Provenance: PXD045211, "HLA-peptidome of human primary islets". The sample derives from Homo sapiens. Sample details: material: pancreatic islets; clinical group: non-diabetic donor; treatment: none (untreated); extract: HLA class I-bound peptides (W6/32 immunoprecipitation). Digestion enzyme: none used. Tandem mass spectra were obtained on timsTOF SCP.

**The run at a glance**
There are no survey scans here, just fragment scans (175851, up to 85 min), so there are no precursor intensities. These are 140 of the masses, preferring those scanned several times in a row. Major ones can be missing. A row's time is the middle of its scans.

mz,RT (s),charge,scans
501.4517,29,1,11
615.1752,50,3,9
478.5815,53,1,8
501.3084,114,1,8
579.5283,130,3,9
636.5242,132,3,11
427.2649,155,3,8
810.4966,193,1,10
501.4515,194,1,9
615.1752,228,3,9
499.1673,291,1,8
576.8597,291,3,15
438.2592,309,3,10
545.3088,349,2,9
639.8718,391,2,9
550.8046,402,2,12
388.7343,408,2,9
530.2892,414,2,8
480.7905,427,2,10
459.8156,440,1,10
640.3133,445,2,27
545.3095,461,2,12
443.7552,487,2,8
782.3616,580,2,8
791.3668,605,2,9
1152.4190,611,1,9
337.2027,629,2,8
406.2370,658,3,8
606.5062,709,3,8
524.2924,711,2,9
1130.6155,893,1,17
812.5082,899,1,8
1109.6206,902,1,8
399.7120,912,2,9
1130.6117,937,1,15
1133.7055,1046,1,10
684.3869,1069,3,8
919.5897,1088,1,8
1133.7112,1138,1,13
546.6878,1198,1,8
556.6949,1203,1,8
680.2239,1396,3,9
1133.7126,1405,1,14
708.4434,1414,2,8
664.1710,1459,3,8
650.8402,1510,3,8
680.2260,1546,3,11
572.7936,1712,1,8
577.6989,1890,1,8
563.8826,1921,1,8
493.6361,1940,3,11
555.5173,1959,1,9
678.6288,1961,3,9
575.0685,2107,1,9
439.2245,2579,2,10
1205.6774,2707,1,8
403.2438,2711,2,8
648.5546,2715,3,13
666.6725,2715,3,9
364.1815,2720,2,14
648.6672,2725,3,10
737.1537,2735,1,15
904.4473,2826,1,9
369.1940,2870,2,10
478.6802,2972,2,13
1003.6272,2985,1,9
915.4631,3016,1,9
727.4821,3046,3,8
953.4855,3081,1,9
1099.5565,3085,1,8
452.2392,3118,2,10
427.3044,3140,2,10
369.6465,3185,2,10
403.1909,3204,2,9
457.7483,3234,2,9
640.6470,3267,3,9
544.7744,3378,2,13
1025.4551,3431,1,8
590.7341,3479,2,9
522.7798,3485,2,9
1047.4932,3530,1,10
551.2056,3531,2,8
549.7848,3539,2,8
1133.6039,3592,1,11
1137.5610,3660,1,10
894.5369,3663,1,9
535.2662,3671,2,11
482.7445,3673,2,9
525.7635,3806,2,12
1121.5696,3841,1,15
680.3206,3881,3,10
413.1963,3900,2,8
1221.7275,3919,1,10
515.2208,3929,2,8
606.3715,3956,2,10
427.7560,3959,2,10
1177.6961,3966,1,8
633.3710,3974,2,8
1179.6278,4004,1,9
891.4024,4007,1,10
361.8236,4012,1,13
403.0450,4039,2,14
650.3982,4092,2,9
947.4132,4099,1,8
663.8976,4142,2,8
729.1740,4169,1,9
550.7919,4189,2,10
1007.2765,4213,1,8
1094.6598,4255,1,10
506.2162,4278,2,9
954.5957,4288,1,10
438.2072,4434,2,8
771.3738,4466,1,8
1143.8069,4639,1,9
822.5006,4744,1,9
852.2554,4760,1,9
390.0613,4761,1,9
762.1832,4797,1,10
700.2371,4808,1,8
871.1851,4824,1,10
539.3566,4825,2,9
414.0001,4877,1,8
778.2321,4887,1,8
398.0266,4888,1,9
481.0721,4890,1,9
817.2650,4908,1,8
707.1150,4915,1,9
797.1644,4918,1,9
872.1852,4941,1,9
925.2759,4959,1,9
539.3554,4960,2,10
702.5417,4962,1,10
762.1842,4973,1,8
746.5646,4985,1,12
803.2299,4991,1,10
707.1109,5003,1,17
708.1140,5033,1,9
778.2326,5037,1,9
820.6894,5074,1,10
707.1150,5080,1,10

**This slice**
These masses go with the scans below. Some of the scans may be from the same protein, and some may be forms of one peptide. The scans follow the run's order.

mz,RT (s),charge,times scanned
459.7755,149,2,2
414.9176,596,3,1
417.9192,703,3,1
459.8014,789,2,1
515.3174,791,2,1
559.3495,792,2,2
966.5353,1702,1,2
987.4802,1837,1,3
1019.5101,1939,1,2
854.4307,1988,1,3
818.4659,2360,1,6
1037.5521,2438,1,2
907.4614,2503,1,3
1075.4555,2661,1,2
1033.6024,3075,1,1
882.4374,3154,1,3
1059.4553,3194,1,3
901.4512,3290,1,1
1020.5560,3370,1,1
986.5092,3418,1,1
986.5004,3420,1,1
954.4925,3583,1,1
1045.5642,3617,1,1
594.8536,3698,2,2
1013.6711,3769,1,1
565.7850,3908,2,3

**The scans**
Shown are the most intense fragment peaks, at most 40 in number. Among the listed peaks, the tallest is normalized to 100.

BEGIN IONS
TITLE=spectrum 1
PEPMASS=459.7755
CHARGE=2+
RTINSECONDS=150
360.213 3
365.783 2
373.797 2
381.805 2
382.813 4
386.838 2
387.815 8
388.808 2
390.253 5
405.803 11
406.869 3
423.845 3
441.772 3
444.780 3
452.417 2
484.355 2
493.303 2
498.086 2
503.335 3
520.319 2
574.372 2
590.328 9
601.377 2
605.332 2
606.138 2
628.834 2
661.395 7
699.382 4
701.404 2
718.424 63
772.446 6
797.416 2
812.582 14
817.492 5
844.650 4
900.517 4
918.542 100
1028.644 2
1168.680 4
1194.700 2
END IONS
Annotation: {"y3": 390.25, "y4": 503.34, "y5": 574.37, "y6": 661.40, "y7": 718.42, "y8": 817.49, "b8": 772.45, "y7-NH3": 701.40, "parent": 918.54}
Leading candidate: TVGSAISRK
Estimated probability: 0.99
Protein: Tumor protein D54 (TPD52L2, O43399)

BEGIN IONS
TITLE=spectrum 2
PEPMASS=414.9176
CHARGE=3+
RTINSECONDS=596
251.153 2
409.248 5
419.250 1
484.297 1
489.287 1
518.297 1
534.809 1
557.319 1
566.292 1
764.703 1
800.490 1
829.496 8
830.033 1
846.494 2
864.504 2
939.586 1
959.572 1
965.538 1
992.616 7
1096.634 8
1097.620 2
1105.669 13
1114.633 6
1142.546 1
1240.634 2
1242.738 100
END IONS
Annotation: {"y8": 992.62, "y9": 1105.67, "b2": 251.15, "b8^2": 484.30, "b9": 1096.63, "y4-H2O": 518.30, "b7-NH3^2": 419.25, "parent-NH3^3": 409.25, "parent": 1242.74, "b9 13C": 1097.62}
Leading candidate: HLATRKFLEK
Estimated probability: 0.85
Protein: Protein polybromo-1 (PBRM1, Q86U86)

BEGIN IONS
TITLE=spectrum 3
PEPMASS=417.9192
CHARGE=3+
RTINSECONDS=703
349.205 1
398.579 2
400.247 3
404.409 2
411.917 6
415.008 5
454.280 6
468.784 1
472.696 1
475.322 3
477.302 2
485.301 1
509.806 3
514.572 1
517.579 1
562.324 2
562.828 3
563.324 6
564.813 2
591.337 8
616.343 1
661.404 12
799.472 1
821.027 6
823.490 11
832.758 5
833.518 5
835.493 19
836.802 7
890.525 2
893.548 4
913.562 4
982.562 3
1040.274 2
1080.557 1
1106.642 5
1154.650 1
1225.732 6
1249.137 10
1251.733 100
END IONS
Annotation: {"y4": 475.32, "y5": 661.40, "y8": 982.56, "b4": 454.28, "b5": 591.34, "b7": 890.53, "b8^2": 509.81, "parent-H2O^3": 411.92, "parent": 1251.73}
Leading candidate: RLPSHWLKSK
Estimated probability: 0.99
Protein: Protein polybromo-1 (PBRM1, Q86U86)

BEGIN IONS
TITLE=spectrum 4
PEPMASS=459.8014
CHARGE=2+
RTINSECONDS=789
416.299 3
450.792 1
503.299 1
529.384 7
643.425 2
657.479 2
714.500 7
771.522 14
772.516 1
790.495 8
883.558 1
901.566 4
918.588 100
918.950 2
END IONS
Annotation: {"y3": 416.30, "y4": 529.38, "y5": 657.48, "y6": 714.50, "y7": 771.52, "b5": 503.30, "parent-H2O^2": 450.79, "parent": 918.59, "y7 13C": 772.52}
Leading candidate: FGGKILRK
Estimated probability: 0.99
Protein: PHD and RING finger domain-containing protein 1 (PHRF1, Q9P1Y6)

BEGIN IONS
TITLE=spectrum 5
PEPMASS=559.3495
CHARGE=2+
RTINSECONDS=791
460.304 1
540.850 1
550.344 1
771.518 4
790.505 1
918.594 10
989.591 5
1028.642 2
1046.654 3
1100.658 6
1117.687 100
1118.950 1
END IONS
Annotation: {"y7": 771.52, "y8": 918.59, "y9": 1046.65, "parent-H2O^2": 550.34, "parent": 1117.69}
Leading candidate: AQFGGKILRK
Estimated probability: 0.90
Protein: PHD and RING finger domain-containing protein 1 (PHRF1, Q9P1Y6)

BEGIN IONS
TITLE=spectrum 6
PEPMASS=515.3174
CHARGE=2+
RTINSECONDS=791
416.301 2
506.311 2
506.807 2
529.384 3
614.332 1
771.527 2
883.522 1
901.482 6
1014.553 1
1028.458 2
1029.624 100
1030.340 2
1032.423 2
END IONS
Against scan 4, the neutral mass is about 111.03 Da heavier. Recurring here: scan 4's y3, y4 and y7. Moved by the same mass: that scan's b5 to 614.33 (b6 here).
Annotation: {"y3": 416.30, "y4": 529.38, "y7": 771.53, "b6": 614.33, "b8": 883.52, "parent-H2O^2": 506.31, "parent-NH3^2": 506.81, "parent": 1029.62}
Leading candidate: [-17.0265]-QFGGKILRK
Estimated probability: 0.90
Protein: PHD and RING finger domain-containing protein 1 (PHRF1, Q9P1Y6)

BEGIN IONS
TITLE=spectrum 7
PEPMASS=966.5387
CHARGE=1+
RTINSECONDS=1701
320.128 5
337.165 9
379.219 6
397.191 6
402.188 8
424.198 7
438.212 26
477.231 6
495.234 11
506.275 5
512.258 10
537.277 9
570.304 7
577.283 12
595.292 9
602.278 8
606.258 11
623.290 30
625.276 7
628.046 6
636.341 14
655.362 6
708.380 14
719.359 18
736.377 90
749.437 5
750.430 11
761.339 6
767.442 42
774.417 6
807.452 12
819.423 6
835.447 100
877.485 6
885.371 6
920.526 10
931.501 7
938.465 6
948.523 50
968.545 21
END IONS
Annotation: {"y7": 767.44, "b3": 337.17, "b4": 438.21, "b5": 495.23, "b6": 623.29, "b7": 736.38, "b8": 835.45, "y7-H2O": 749.44, "a6": 595.29, "a7": 708.38, "a8": 807.45, "parent-H2O": 948.52, "int. QHTG": 424.20}
Leading candidate: AQHTGQLVL
Estimated probability: 0.99
Protein: Protein arginine N-methyltransferase 2 (PRMT2, P55345)

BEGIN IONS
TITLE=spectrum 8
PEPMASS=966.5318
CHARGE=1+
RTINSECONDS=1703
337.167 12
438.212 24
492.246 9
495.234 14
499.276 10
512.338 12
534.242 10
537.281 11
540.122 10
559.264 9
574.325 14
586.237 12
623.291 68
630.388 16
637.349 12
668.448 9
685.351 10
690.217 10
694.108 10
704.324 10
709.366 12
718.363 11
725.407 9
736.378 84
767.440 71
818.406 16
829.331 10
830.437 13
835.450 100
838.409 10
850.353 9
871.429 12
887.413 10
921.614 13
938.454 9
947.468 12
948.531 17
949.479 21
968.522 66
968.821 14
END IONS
The same precursor as scan 7 and at about the same time. The peaks in common include scan 7's b3, b4, b5, b6, b7, b8 and y7.
Annotation: {"y6": 630.39, "y7": 767.44, "b3": 337.17, "b4": 438.21, "b5": 495.23, "b6": 623.29, "b7": 736.38, "b8": 835.45, "b7-H2O": 718.36, "b8-NH3": 818.41, "parent-H2O": 948.53}
Leading candidate: AQHTGQLVL
Estimated probability: 0.99
Protein: Protein arginine N-methyltransferase 2 (PRMT2, P55345)

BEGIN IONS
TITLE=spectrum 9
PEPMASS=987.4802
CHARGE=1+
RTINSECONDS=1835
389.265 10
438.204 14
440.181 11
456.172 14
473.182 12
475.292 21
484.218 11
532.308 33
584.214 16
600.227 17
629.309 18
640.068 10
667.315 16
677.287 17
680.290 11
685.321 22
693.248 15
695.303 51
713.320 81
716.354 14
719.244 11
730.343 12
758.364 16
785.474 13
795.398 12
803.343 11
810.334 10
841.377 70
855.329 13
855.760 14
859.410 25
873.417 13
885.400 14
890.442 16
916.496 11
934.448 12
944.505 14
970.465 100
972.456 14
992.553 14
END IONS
Annotation: {"y4": 475.29, "y5": 532.31, "y8": 890.44, "b4": 456.17, "b6": 600.23, "b7": 713.32, "b8": 841.38, "y6-H2O": 629.31, "y7-H2O": 758.36, "y8-NH3": 873.42, "b7-H2O": 695.30, "a7": 685.32, "parent-NH3": 970.47}
Leading candidate: PNEDGSLQK
Estimated probability: 0.99
Protein: Heme-binding protein 1 (HEBP1, Q9NRV9)

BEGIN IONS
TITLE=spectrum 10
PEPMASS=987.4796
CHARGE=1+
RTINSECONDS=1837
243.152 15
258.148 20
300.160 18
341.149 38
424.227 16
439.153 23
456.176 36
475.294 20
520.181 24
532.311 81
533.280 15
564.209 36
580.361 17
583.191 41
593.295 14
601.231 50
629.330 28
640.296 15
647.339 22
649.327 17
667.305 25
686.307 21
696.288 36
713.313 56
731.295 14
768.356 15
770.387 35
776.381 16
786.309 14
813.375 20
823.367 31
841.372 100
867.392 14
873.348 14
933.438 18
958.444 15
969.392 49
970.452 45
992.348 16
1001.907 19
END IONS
The same precursor as scan 9 and at about the same time. Recurring here: that scan's b4, b7, b8, y4 and y5.
Annotation: {"y4": 475.29, "y5": 532.31, "y6": 647.34, "y7": 776.38, "b3": 341.15, "b4": 456.18, "b7": 713.31, "b8": 841.37, "y6-H2O": 629.33, "b7-NH3": 696.29, "b8-H2O": 823.37, "a8": 813.38, "parent-NH3": 970.45, "int. GSL": 258.15}
Leading candidate: PNEDGSLQK
Estimated probability: 0.99
Protein: Heme-binding protein 1 (HEBP1, Q9NRV9)

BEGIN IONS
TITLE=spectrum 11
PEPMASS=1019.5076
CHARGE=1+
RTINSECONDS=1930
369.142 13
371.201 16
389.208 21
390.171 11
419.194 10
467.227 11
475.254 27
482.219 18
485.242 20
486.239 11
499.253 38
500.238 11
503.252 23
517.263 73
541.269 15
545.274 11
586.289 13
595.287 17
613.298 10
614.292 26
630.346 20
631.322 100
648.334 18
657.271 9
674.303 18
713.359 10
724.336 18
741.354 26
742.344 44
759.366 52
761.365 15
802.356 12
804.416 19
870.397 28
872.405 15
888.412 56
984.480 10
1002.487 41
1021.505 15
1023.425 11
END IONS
Annotation: {"y3": 389.21, "y4": 517.26, "y5": 630.35, "y7": 804.42, "b4": 390.17, "b5": 503.25, "b6": 631.32, "b7": 759.37, "b8": 888.41, "y3-H2O": 371.20, "y4-H2O": 499.25, "y4-NH3": 500.24, "b5-H2O": 485.24, "b5-NH3": 486.24, "b6-H2O": 613.30, "b6-NH3": 614.29, "b7-H2O": 741.35, "b7-NH3": 742.34, "b8-H2O": 870.40, "a5": 475.25, "parent-NH3": 1002.49}
Leading candidate: SQSSIQQEL
Estimated probability: 0.99
Protein: Zinc finger CCCH domain-containing protein 13 (ZC3H13, Q5T200)

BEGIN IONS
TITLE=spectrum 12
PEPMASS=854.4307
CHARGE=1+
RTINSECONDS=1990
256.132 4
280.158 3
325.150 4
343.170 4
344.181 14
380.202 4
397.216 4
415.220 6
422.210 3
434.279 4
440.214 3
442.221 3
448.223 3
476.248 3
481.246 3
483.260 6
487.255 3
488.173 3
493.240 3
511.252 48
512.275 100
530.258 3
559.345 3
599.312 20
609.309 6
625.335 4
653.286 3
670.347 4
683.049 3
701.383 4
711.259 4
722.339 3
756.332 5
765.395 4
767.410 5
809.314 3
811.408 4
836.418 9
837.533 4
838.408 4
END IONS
Annotation: {"y3": 344.18, "y4": 415.22, "y5": 512.28, "y6": 599.31, "y7": 670.35, "y8": 767.41, "b3": 256.13, "b4": 343.17, "b5": 440.21, "b6": 511.25, "y4-H2O": 397.22, "b4-H2O": 325.15, "b5-H2O": 422.21, "b6-H2O": 493.24, "a6": 483.26, "parent-H2O": 836.42}
Leading candidate: SPASPAPDL
Estimated probability: 0.99
Protein: Midnolin (MIDN, Q504T8)

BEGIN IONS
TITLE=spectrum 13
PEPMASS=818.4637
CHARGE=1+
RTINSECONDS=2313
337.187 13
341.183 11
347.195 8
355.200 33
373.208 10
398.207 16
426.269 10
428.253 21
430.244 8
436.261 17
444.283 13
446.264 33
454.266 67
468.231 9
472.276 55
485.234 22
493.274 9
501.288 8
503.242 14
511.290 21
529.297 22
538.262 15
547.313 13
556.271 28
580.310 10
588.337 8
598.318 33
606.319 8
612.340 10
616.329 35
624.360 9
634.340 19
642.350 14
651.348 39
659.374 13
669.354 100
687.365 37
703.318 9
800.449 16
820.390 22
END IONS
Annotation: {"y4": 347.20, "y5": 446.26, "y6": 547.31, "y7": 634.34, "b4": 373.21, "b5": 472.28, "b6": 529.30, "b7": 616.33, "b8": 687.37, "y5-H2O": 428.25, "b4-H2O": 355.20, "b5-H2O": 454.27, "b6-H2O": 511.29, "b7-H2O": 598.32, "b8-H2O": 669.35, "a5": 444.28, "a7": 588.34, "a8": 659.37, "parent-H2O": 800.45}
Leading candidate: ALSTVGSAI
Estimated probability: 0.98
Protein: Tumor protein D54 (TPD52L2, O43399)

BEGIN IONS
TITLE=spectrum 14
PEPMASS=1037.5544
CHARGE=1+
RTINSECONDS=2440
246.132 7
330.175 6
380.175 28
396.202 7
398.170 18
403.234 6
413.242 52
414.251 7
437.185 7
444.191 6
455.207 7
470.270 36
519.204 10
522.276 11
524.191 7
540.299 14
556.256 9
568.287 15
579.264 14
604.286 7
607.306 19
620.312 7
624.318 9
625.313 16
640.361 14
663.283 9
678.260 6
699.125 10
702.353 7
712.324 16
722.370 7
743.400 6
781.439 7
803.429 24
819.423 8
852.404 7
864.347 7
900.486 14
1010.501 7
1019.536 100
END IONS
Annotation: {"y4": 413.24, "y5": 470.27, "y7": 640.36, "y8": 803.43, "y9": 900.49, "b4": 455.21, "b5": 568.29, "b6": 625.31, "b7": 722.37, "b8": 819.42, "b6-H2O": 607.31, "a5": 540.30, "parent-H2O": 1019.54, "y4 13C": 414.25}
Leading candidate: HPYGLGPPSL
Estimated probability: 0.99
Protein: Trinucleotide repeat-containing gene 18 protein (TNRC18, O15417)

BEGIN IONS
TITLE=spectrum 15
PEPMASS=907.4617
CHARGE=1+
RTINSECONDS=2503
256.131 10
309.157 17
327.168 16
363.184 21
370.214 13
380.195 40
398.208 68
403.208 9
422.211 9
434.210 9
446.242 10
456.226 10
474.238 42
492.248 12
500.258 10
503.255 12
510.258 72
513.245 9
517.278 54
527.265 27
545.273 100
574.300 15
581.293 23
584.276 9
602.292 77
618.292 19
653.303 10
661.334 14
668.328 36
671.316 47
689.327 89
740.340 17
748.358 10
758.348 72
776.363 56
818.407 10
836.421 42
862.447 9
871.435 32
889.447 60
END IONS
Annotation: {"y4": 363.18, "y5": 510.26, "y6": 581.29, "y7": 668.33, "y9": 836.42, "b4": 327.17, "b5": 398.21, "b6": 545.27, "b7": 602.29, "b8": 689.33, "b9": 776.36, "y5-H2O": 492.25, "y9-H2O": 818.41, "b5-H2O": 380.20, "b6-H2O": 527.27, "b7-H2O": 584.28, "b8-H2O": 671.32, "b9-H2O": 758.35, "a5": 370.21, "a6": 517.28, "a7": 574.30, "a8": 661.33, "a9": 748.36, "parent-H2O": 889.45, "int. PAS": 256.13, "int. PASAF": 474.24}
Leading candidate: APASAFGSSL
Estimated probability: 0.99
Protein: RelA-associated inhibitor (PPP1R13L, Q8WUF5)

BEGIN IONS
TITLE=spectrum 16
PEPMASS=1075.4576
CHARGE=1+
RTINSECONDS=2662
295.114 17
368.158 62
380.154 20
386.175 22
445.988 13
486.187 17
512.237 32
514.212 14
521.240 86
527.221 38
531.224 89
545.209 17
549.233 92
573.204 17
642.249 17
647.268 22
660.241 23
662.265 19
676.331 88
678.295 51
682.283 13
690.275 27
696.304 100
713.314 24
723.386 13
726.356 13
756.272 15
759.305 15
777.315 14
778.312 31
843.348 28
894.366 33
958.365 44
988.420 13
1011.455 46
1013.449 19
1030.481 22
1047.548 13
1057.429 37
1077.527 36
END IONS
Annotation: {"y3": 380.15, "y4": 527.22, "y5": 690.28, "y6": 777.32, "y8": 988.42, "b4": 386.18, "b5": 549.23, "b6": 696.30, "b7": 843.35, "b8": 958.37, "y6-CH4SO": 713.31, "y6-H2O": 759.31, "b4-H2O": 368.16, "b5-H2O": 531.22, "b6-H2O": 678.30, "b8-CH4SO": 894.37, "a5": 521.24, "parent-CH4SO": 1011.46, "parent-H2O": 1057.43, "int. FM[+15.9949]": 295.11, "int. SYFM[+15.9949]": 545.21, "int. YFM[+15.9949]D": 573.20}
Leading candidate: SPNSYFM[+15.9949]DV
Estimated probability: 0.99
Protein: Small ribosomal subunit protein eS27 (RPS27, P42677) (or a close relative)

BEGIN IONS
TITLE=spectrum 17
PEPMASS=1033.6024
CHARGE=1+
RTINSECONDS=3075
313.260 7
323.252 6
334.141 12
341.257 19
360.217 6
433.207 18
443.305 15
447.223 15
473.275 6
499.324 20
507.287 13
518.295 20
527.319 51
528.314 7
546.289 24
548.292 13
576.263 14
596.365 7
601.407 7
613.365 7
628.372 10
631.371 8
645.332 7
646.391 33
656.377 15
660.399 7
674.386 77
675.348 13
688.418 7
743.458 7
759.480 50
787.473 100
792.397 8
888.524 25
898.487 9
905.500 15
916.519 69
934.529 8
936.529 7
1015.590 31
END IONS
Annotation: {"y3": 360.22, "y4": 507.29, "y7": 792.40, "y8": 905.50, "b3": 341.26, "b5": 527.32, "b6": 674.39, "b7": 787.47, "b8": 916.52, "y6-H2O": 675.35, "b6-H2O": 656.38, "b8-H2O": 898.49, "a3": 313.26, "a5": 499.32, "a6": 646.39, "a7": 759.48, "a8": 888.52, "parent-H2O": 1015.59, "int. GEF": 334.14, "int. VGEF": 433.21, "int. GEFL": 447.22, "b5 13C": 528.31}
Leading candidate: KLVGEFLEV
Estimated probability: 0.99
Protein: Lysine--tRNA ligase (KARS1, Q15046)

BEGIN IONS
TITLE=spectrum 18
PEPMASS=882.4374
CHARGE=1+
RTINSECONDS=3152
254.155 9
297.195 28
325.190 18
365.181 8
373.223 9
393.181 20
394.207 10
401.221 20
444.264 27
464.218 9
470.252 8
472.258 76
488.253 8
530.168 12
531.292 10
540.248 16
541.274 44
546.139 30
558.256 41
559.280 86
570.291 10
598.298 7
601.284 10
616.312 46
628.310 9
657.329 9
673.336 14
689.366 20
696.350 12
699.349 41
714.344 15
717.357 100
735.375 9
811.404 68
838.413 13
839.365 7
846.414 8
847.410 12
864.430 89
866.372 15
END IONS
Annotation: {"y5": 558.26, "y6": 657.33, "y7": 714.34, "y8": 811.40, "b4": 325.19, "b5": 472.26, "b6": 559.28, "b7": 616.31, "b8": 717.36, "y4-H2O": 393.18, "y5-H2O": 540.25, "y7-H2O": 696.35, "b6-H2O": 541.27, "b7-H2O": 598.30, "b8-H2O": 699.35, "a4": 297.20, "a5": 444.26, "a6": 531.29, "a8": 689.37, "parent-H2O": 864.43, "int. PGV": 254.16, "int. PGVF": 401.22, "int. PGVFS": 488.25}
Leading candidate: APGVFSGTF
Estimated probability: 0.99
Protein: Midnolin (MIDN, Q504T8)

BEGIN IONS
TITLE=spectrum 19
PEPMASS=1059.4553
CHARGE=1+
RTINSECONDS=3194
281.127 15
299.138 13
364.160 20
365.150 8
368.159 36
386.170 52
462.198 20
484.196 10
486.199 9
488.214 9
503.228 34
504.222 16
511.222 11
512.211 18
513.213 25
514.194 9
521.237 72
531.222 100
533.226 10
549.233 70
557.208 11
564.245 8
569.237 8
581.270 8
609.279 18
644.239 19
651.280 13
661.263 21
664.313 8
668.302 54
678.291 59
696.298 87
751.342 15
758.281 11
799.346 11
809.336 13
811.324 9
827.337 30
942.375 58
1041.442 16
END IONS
Compared with scan 16, this peptide measures about 16.00 Da lighter. The peaks in common include that scan's b4, b5 and b6. Moved by the same mass: that scan's b7 to 827.34, b8 to 942.38, y3 to 364.16, y4 to 511.22.
Annotation: {"y3": 364.16, "y4": 511.22, "b3": 299.14, "b4": 386.17, "b5": 549.23, "b6": 696.30, "b7": 827.34, "b8": 942.38, "b4-H2O": 368.16, "b5-H2O": 531.22, "b6-H2O": 678.29, "b7-H2O": 809.34, "a5": 521.24, "a6": 668.30, "a7": 799.35, "parent-H2O": 1041.44, "int. NSY": 365.15, "int. PNSY": 462.20, "int. NSYF": 512.21, "int. YFMD": 557.21, "int. PNSYF": 609.28}
Leading candidate: SPNSYFMDV
Estimated probability: 0.99
Protein: Small ribosomal subunit protein eS27 (RPS27, P42677) (or a close relative)

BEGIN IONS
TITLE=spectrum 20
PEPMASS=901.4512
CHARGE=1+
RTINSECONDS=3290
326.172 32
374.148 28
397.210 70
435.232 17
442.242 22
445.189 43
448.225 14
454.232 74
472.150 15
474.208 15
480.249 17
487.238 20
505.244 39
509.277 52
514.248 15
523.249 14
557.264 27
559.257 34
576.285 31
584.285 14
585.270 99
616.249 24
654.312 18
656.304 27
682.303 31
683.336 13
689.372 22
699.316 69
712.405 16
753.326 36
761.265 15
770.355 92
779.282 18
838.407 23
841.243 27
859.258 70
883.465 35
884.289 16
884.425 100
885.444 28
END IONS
Annotation: {"y4": 448.23, "y5": 505.24, "y6": 576.29, "y7": 689.37, "b3": 326.17, "b4": 397.21, "b5": 454.23, "b6": 585.27, "b7": 699.32, "b8": 770.36, "y6-NH3": 559.26, "b8-NH3": 753.33, "parent-NH3": 884.43, "int. AGMN": 374.15, "int. PLAGMN": 584.29}
Leading candidate: DPLAGMNAL
Estimated probability: 0.99
Protein: Trinucleotide repeat-containing gene 18 protein (TNRC18, O15417)

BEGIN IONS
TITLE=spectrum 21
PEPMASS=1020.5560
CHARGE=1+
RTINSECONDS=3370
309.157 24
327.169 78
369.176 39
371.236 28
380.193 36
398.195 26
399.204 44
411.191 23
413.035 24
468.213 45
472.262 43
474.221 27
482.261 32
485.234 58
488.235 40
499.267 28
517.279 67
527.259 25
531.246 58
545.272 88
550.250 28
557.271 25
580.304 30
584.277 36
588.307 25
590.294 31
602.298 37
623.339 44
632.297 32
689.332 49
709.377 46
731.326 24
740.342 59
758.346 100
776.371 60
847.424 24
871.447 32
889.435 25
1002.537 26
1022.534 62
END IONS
Against scan 15, the neutral mass is about 113.09 Da heavier. The peaks in common include scan 15's b4, b6, b7, b8 and b9. Shifted by that mass: scan 15's y5 to 623.34 (y6 here).
Annotation: {"y6": 623.34, "b4": 327.17, "b5": 398.20, "b6": 545.27, "b7": 602.30, "b8": 689.33, "b9": 776.37, "b10": 889.44, "b5-H2O": 380.19, "b6-H2O": 527.26, "b7-H2O": 584.28, "b9-H2O": 758.35, "b10-H2O": 871.45, "a6": 517.28, "parent-H2O": 1002.54}
Leading candidate: APASAFGSSLL
Estimated probability: 0.98
Protein: RelA-associated inhibitor (PPP1R13L, Q8WUF5)

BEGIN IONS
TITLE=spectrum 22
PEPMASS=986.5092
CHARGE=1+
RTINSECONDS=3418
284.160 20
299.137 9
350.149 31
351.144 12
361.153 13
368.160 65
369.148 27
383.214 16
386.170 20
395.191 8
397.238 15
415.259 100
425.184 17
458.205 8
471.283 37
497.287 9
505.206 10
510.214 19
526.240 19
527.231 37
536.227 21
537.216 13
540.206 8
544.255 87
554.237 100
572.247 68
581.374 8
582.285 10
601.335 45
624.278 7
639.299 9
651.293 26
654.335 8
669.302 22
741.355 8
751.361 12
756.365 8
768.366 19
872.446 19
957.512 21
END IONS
Annotation: {"y4": 415.26, "y5": 601.34, "y8": 872.45, "b3": 299.14, "b4": 386.17, "b5": 572.25, "b6": 669.30, "b7": 768.37, "y4-H2O": 397.24, "b4-H2O": 368.16, "b4-NH3": 369.15, "b5-H2O": 554.24, "b6-H2O": 651.29, "b7-NH3": 751.36, "a5": 544.26, "int. PVS": 284.16, "int. SSW": 361.15, "int. WPV": 383.21, "int. PSSW": 458.21, "int. PSSWPV": 654.34}
Leading candidate: NPSSWPVSL
Estimated probability: 0.99
Protein: Transmembrane protein 131-like (TMEM131L, A2VDJ0)

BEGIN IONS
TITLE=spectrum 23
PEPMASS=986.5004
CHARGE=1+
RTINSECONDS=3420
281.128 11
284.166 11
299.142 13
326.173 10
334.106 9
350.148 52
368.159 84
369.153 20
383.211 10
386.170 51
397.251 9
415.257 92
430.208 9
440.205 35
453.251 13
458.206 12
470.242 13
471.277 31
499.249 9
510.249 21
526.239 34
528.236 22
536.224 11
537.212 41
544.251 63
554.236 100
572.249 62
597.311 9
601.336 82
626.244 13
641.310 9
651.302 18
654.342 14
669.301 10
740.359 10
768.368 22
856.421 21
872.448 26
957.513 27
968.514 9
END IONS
Same precursor as scan 22 and at about the same time. Recurring here: scan 22's b4, b5, b6, b7, y4, y5 and y8.
Annotation: {"y4": 415.26, "y5": 601.34, "y8": 872.45, "b4": 386.17, "b5": 572.25, "b6": 669.30, "b7": 768.37, "y4-H2O": 397.25, "b4-H2O": 368.16, "b5-H2O": 554.24, "a5": 544.25, "a6": 641.31, "int. PVS": 284.17, "int. WPV": 383.21, "int. PSSW": 458.21, "int. SWPV": 470.24}
Leading candidate: NPSSWPVSL
Estimated probability: 0.99
Protein: Transmembrane protein 131-like (TMEM131L, A2VDJ0)

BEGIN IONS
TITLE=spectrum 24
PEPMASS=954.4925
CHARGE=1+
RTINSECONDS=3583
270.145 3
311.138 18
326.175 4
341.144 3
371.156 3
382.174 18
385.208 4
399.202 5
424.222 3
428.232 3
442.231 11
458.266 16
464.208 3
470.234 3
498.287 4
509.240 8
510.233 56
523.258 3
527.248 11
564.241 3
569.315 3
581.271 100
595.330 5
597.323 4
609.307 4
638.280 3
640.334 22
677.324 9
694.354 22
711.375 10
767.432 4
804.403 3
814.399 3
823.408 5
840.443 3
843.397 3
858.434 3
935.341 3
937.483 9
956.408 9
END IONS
Annotation: {"b3": 311.14, "b4": 382.17, "b5": 510.23, "b6": 581.27, "b7": 694.35, "b6-NH3": 564.24, "b7-NH3": 677.32, "int. QAAQ": 399.20, "int. QALE": 442.23}
Leading candidate: [-17.0265]-QQAAQALEL
Estimated probability: 0.99
Protein: Trinucleotide repeat-containing gene 18 protein (TNRC18, O15417)

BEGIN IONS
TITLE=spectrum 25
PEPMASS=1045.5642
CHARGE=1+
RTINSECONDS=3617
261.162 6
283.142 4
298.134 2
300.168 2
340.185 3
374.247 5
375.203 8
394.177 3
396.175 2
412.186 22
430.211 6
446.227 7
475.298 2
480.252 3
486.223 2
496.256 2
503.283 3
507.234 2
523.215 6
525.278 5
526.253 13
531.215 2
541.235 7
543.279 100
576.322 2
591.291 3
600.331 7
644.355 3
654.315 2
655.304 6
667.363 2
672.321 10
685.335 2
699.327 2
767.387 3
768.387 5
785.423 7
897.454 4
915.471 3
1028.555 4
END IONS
Annotation: {"y4": 446.23, "y5": 543.28, "y6": 672.32, "b2": 261.16, "b3": 374.25, "b4": 503.28, "b5": 600.33, "b7": 785.42, "y5-H2O": 525.28, "y5-NH3": 526.25, "y6-H2O": 654.32, "y6-NH3": 655.30, "b7-NH3": 768.39, "b8-NH3": 897.45, "a4": 475.30, "parent-NH3": 1028.56, "int. PAN": 283.14, "int. LEP": 340.19, "int. EPAN": 412.19}
Leading candidate: FLLEPANEI
Estimated probability: 0.99
Protein: Ral GTPase-activating protein subunit alpha-1 (RALGAPA1, Q6GYQ0)

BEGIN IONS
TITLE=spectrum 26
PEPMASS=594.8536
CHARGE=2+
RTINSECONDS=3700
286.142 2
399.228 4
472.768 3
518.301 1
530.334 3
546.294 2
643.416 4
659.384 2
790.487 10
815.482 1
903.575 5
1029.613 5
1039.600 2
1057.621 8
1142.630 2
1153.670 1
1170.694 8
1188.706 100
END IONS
Annotation: none
Leading candidate: unassigned

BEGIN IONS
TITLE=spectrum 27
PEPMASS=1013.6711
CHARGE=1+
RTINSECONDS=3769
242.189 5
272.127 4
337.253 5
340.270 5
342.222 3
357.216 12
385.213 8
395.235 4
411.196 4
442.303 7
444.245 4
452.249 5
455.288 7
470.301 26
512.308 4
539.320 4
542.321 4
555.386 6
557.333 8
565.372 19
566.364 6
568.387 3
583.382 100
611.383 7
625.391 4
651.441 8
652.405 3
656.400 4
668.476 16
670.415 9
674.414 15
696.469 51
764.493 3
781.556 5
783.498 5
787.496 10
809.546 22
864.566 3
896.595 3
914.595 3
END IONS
Annotation: {"y6": 674.41, "y7": 787.50, "b3": 340.27, "b5": 583.38, "b6": 696.47, "b7": 809.55, "b8": 896.60, "y6-H2O": 656.40, "b5-H2O": 565.37, "b5-NH3": 566.36, "a5": 555.39, "a6": 668.48, "a7": 781.56, "int. LK": 242.19, "int. LKD": 357.22, "int. LLKD": 470.30}
Leading candidate: ILLKDILSV
Estimated probability: 0.99
Protein: Serine-protein kinase ATM (ATM, Q13315)

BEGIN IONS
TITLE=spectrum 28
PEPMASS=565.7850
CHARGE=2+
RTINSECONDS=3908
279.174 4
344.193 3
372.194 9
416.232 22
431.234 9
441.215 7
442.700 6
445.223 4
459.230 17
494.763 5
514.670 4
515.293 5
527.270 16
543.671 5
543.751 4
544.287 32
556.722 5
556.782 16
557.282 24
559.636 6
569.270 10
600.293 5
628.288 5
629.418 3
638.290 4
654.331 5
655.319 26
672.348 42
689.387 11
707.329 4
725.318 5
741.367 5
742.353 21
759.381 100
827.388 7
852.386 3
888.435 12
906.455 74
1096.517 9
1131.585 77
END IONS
Annotation: {"y2": 279.17, "y3": 416.23, "y4": 544.29, "y5": 672.35, "y6": 759.38, "y7": 906.46, "b3": 372.19, "b4": 459.23, "b7": 852.39, "y4-NH3": 527.27, "y5-NH3": 655.32, "y6-H2O": 741.37, "y6-NH3": 742.35, "y7-H2O": 888.44, "y7-NH3^2": 445.22, "b4-H2O": 441.22, "b5-H2O": 569.27, "a3": 344.19, "a4": 431.23, "parent-H2O^2": 556.78, "parent-NH3^2": 557.28}
Leading candidate: [-17.0265]-QLFSQQHFL
Estimated probability: 0.99
Protein: Trinucleotide repeat-containing gene 18 protein (TNRC18, O15417)

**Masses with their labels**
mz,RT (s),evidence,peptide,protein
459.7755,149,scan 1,TVGSAISRK,TPD52L2
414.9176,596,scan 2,HLATRKFLEK,PBRM1
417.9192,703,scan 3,RLPSHWLKSK,PBRM1
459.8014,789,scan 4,FGGKILRK,PHRF1
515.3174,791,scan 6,[-17.0265]-QFGGKILRK,PHRF1
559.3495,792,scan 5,AQFGGKILRK,PHRF1
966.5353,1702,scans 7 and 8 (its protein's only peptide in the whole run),AQHTGQLVL,PRMT2 (rests on one peptide)
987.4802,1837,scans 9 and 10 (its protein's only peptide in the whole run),PNEDGSLQK,HEBP1 (rests on one peptide)
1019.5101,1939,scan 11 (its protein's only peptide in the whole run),SQSSIQQEL,ZC3H13 (rests on one peptide)
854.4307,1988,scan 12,SPASPAPDL,MIDN
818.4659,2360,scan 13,ALSTVGSAI,TPD52L2
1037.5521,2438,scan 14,HPYGLGPPSL,TNRC18
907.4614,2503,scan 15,APASAFGSSL,PPP1R13L
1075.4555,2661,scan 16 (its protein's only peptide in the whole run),SPNSYFM[+15.9949]DV,RPS27 (or a close relative) (rests on one peptide)
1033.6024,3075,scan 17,KLVGEFLEV,KARS1
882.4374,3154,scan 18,APGVFSGTF,MIDN
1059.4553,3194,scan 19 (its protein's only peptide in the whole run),SPNSYFMDV,RPS27 (or a close relative) (rests on one peptide)
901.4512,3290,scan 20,DPLAGMNAL,TNRC18
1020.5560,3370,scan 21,APASAFGSSLL,PPP1R13L
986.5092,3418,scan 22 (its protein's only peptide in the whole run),NPSSWPVSL,TMEM131L (rests on one peptide)
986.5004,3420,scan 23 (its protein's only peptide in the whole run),NPSSWPVSL,TMEM131L (rests on one peptide)
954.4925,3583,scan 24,[-17.0265]-QQAAQALEL,TNRC18
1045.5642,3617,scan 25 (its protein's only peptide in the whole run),FLLEPANEI,RALGAPA1 (rests on one peptide)
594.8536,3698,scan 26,unassigned,-
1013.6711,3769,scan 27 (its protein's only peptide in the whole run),ILLKDILSV,ATM (rests on one peptide)
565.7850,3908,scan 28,[-17.0265]-QLFSQQHFL,TNRC18

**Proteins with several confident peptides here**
- Scans 1 and 13: 2 peptides of Tumor protein D54 (TPD52L2, O43399). These scans cover residues 143-154 of its 206 residues.
- Scans 2 and 3: 2 peptides of Protein polybromo-1 (PBRM1, Q86U86). These scans cover residues 1006-1015 and 1647-1656 of its 1689 residues.
- Scans 4, 5 and 6: 3 peptides of PHD and RING finger domain-containing protein 1 (PHRF1, Q9P1Y6). These scans cover residues 159-168 of its 1649 residues.
- Scans 12 and 18: 2 peptides of Midnolin (MIDN, Q504T8). These scans cover residues 276-284 and 337-345 of its 468 residues.
- Scans 14, 20, 24 and 28: 4 peptides of Trinucleotide repeat-containing gene 18 protein (TNRC18, O15417). These scans cover residues 818-827, 900-908, 918-926 and 1337-1345 of its 2968 residues.
- Scans 15 and 21: 2 peptides of RelA-associated inhibitor (PPP1R13L, Q8WUF5). These scans cover residues 213-223 of its 828 residues.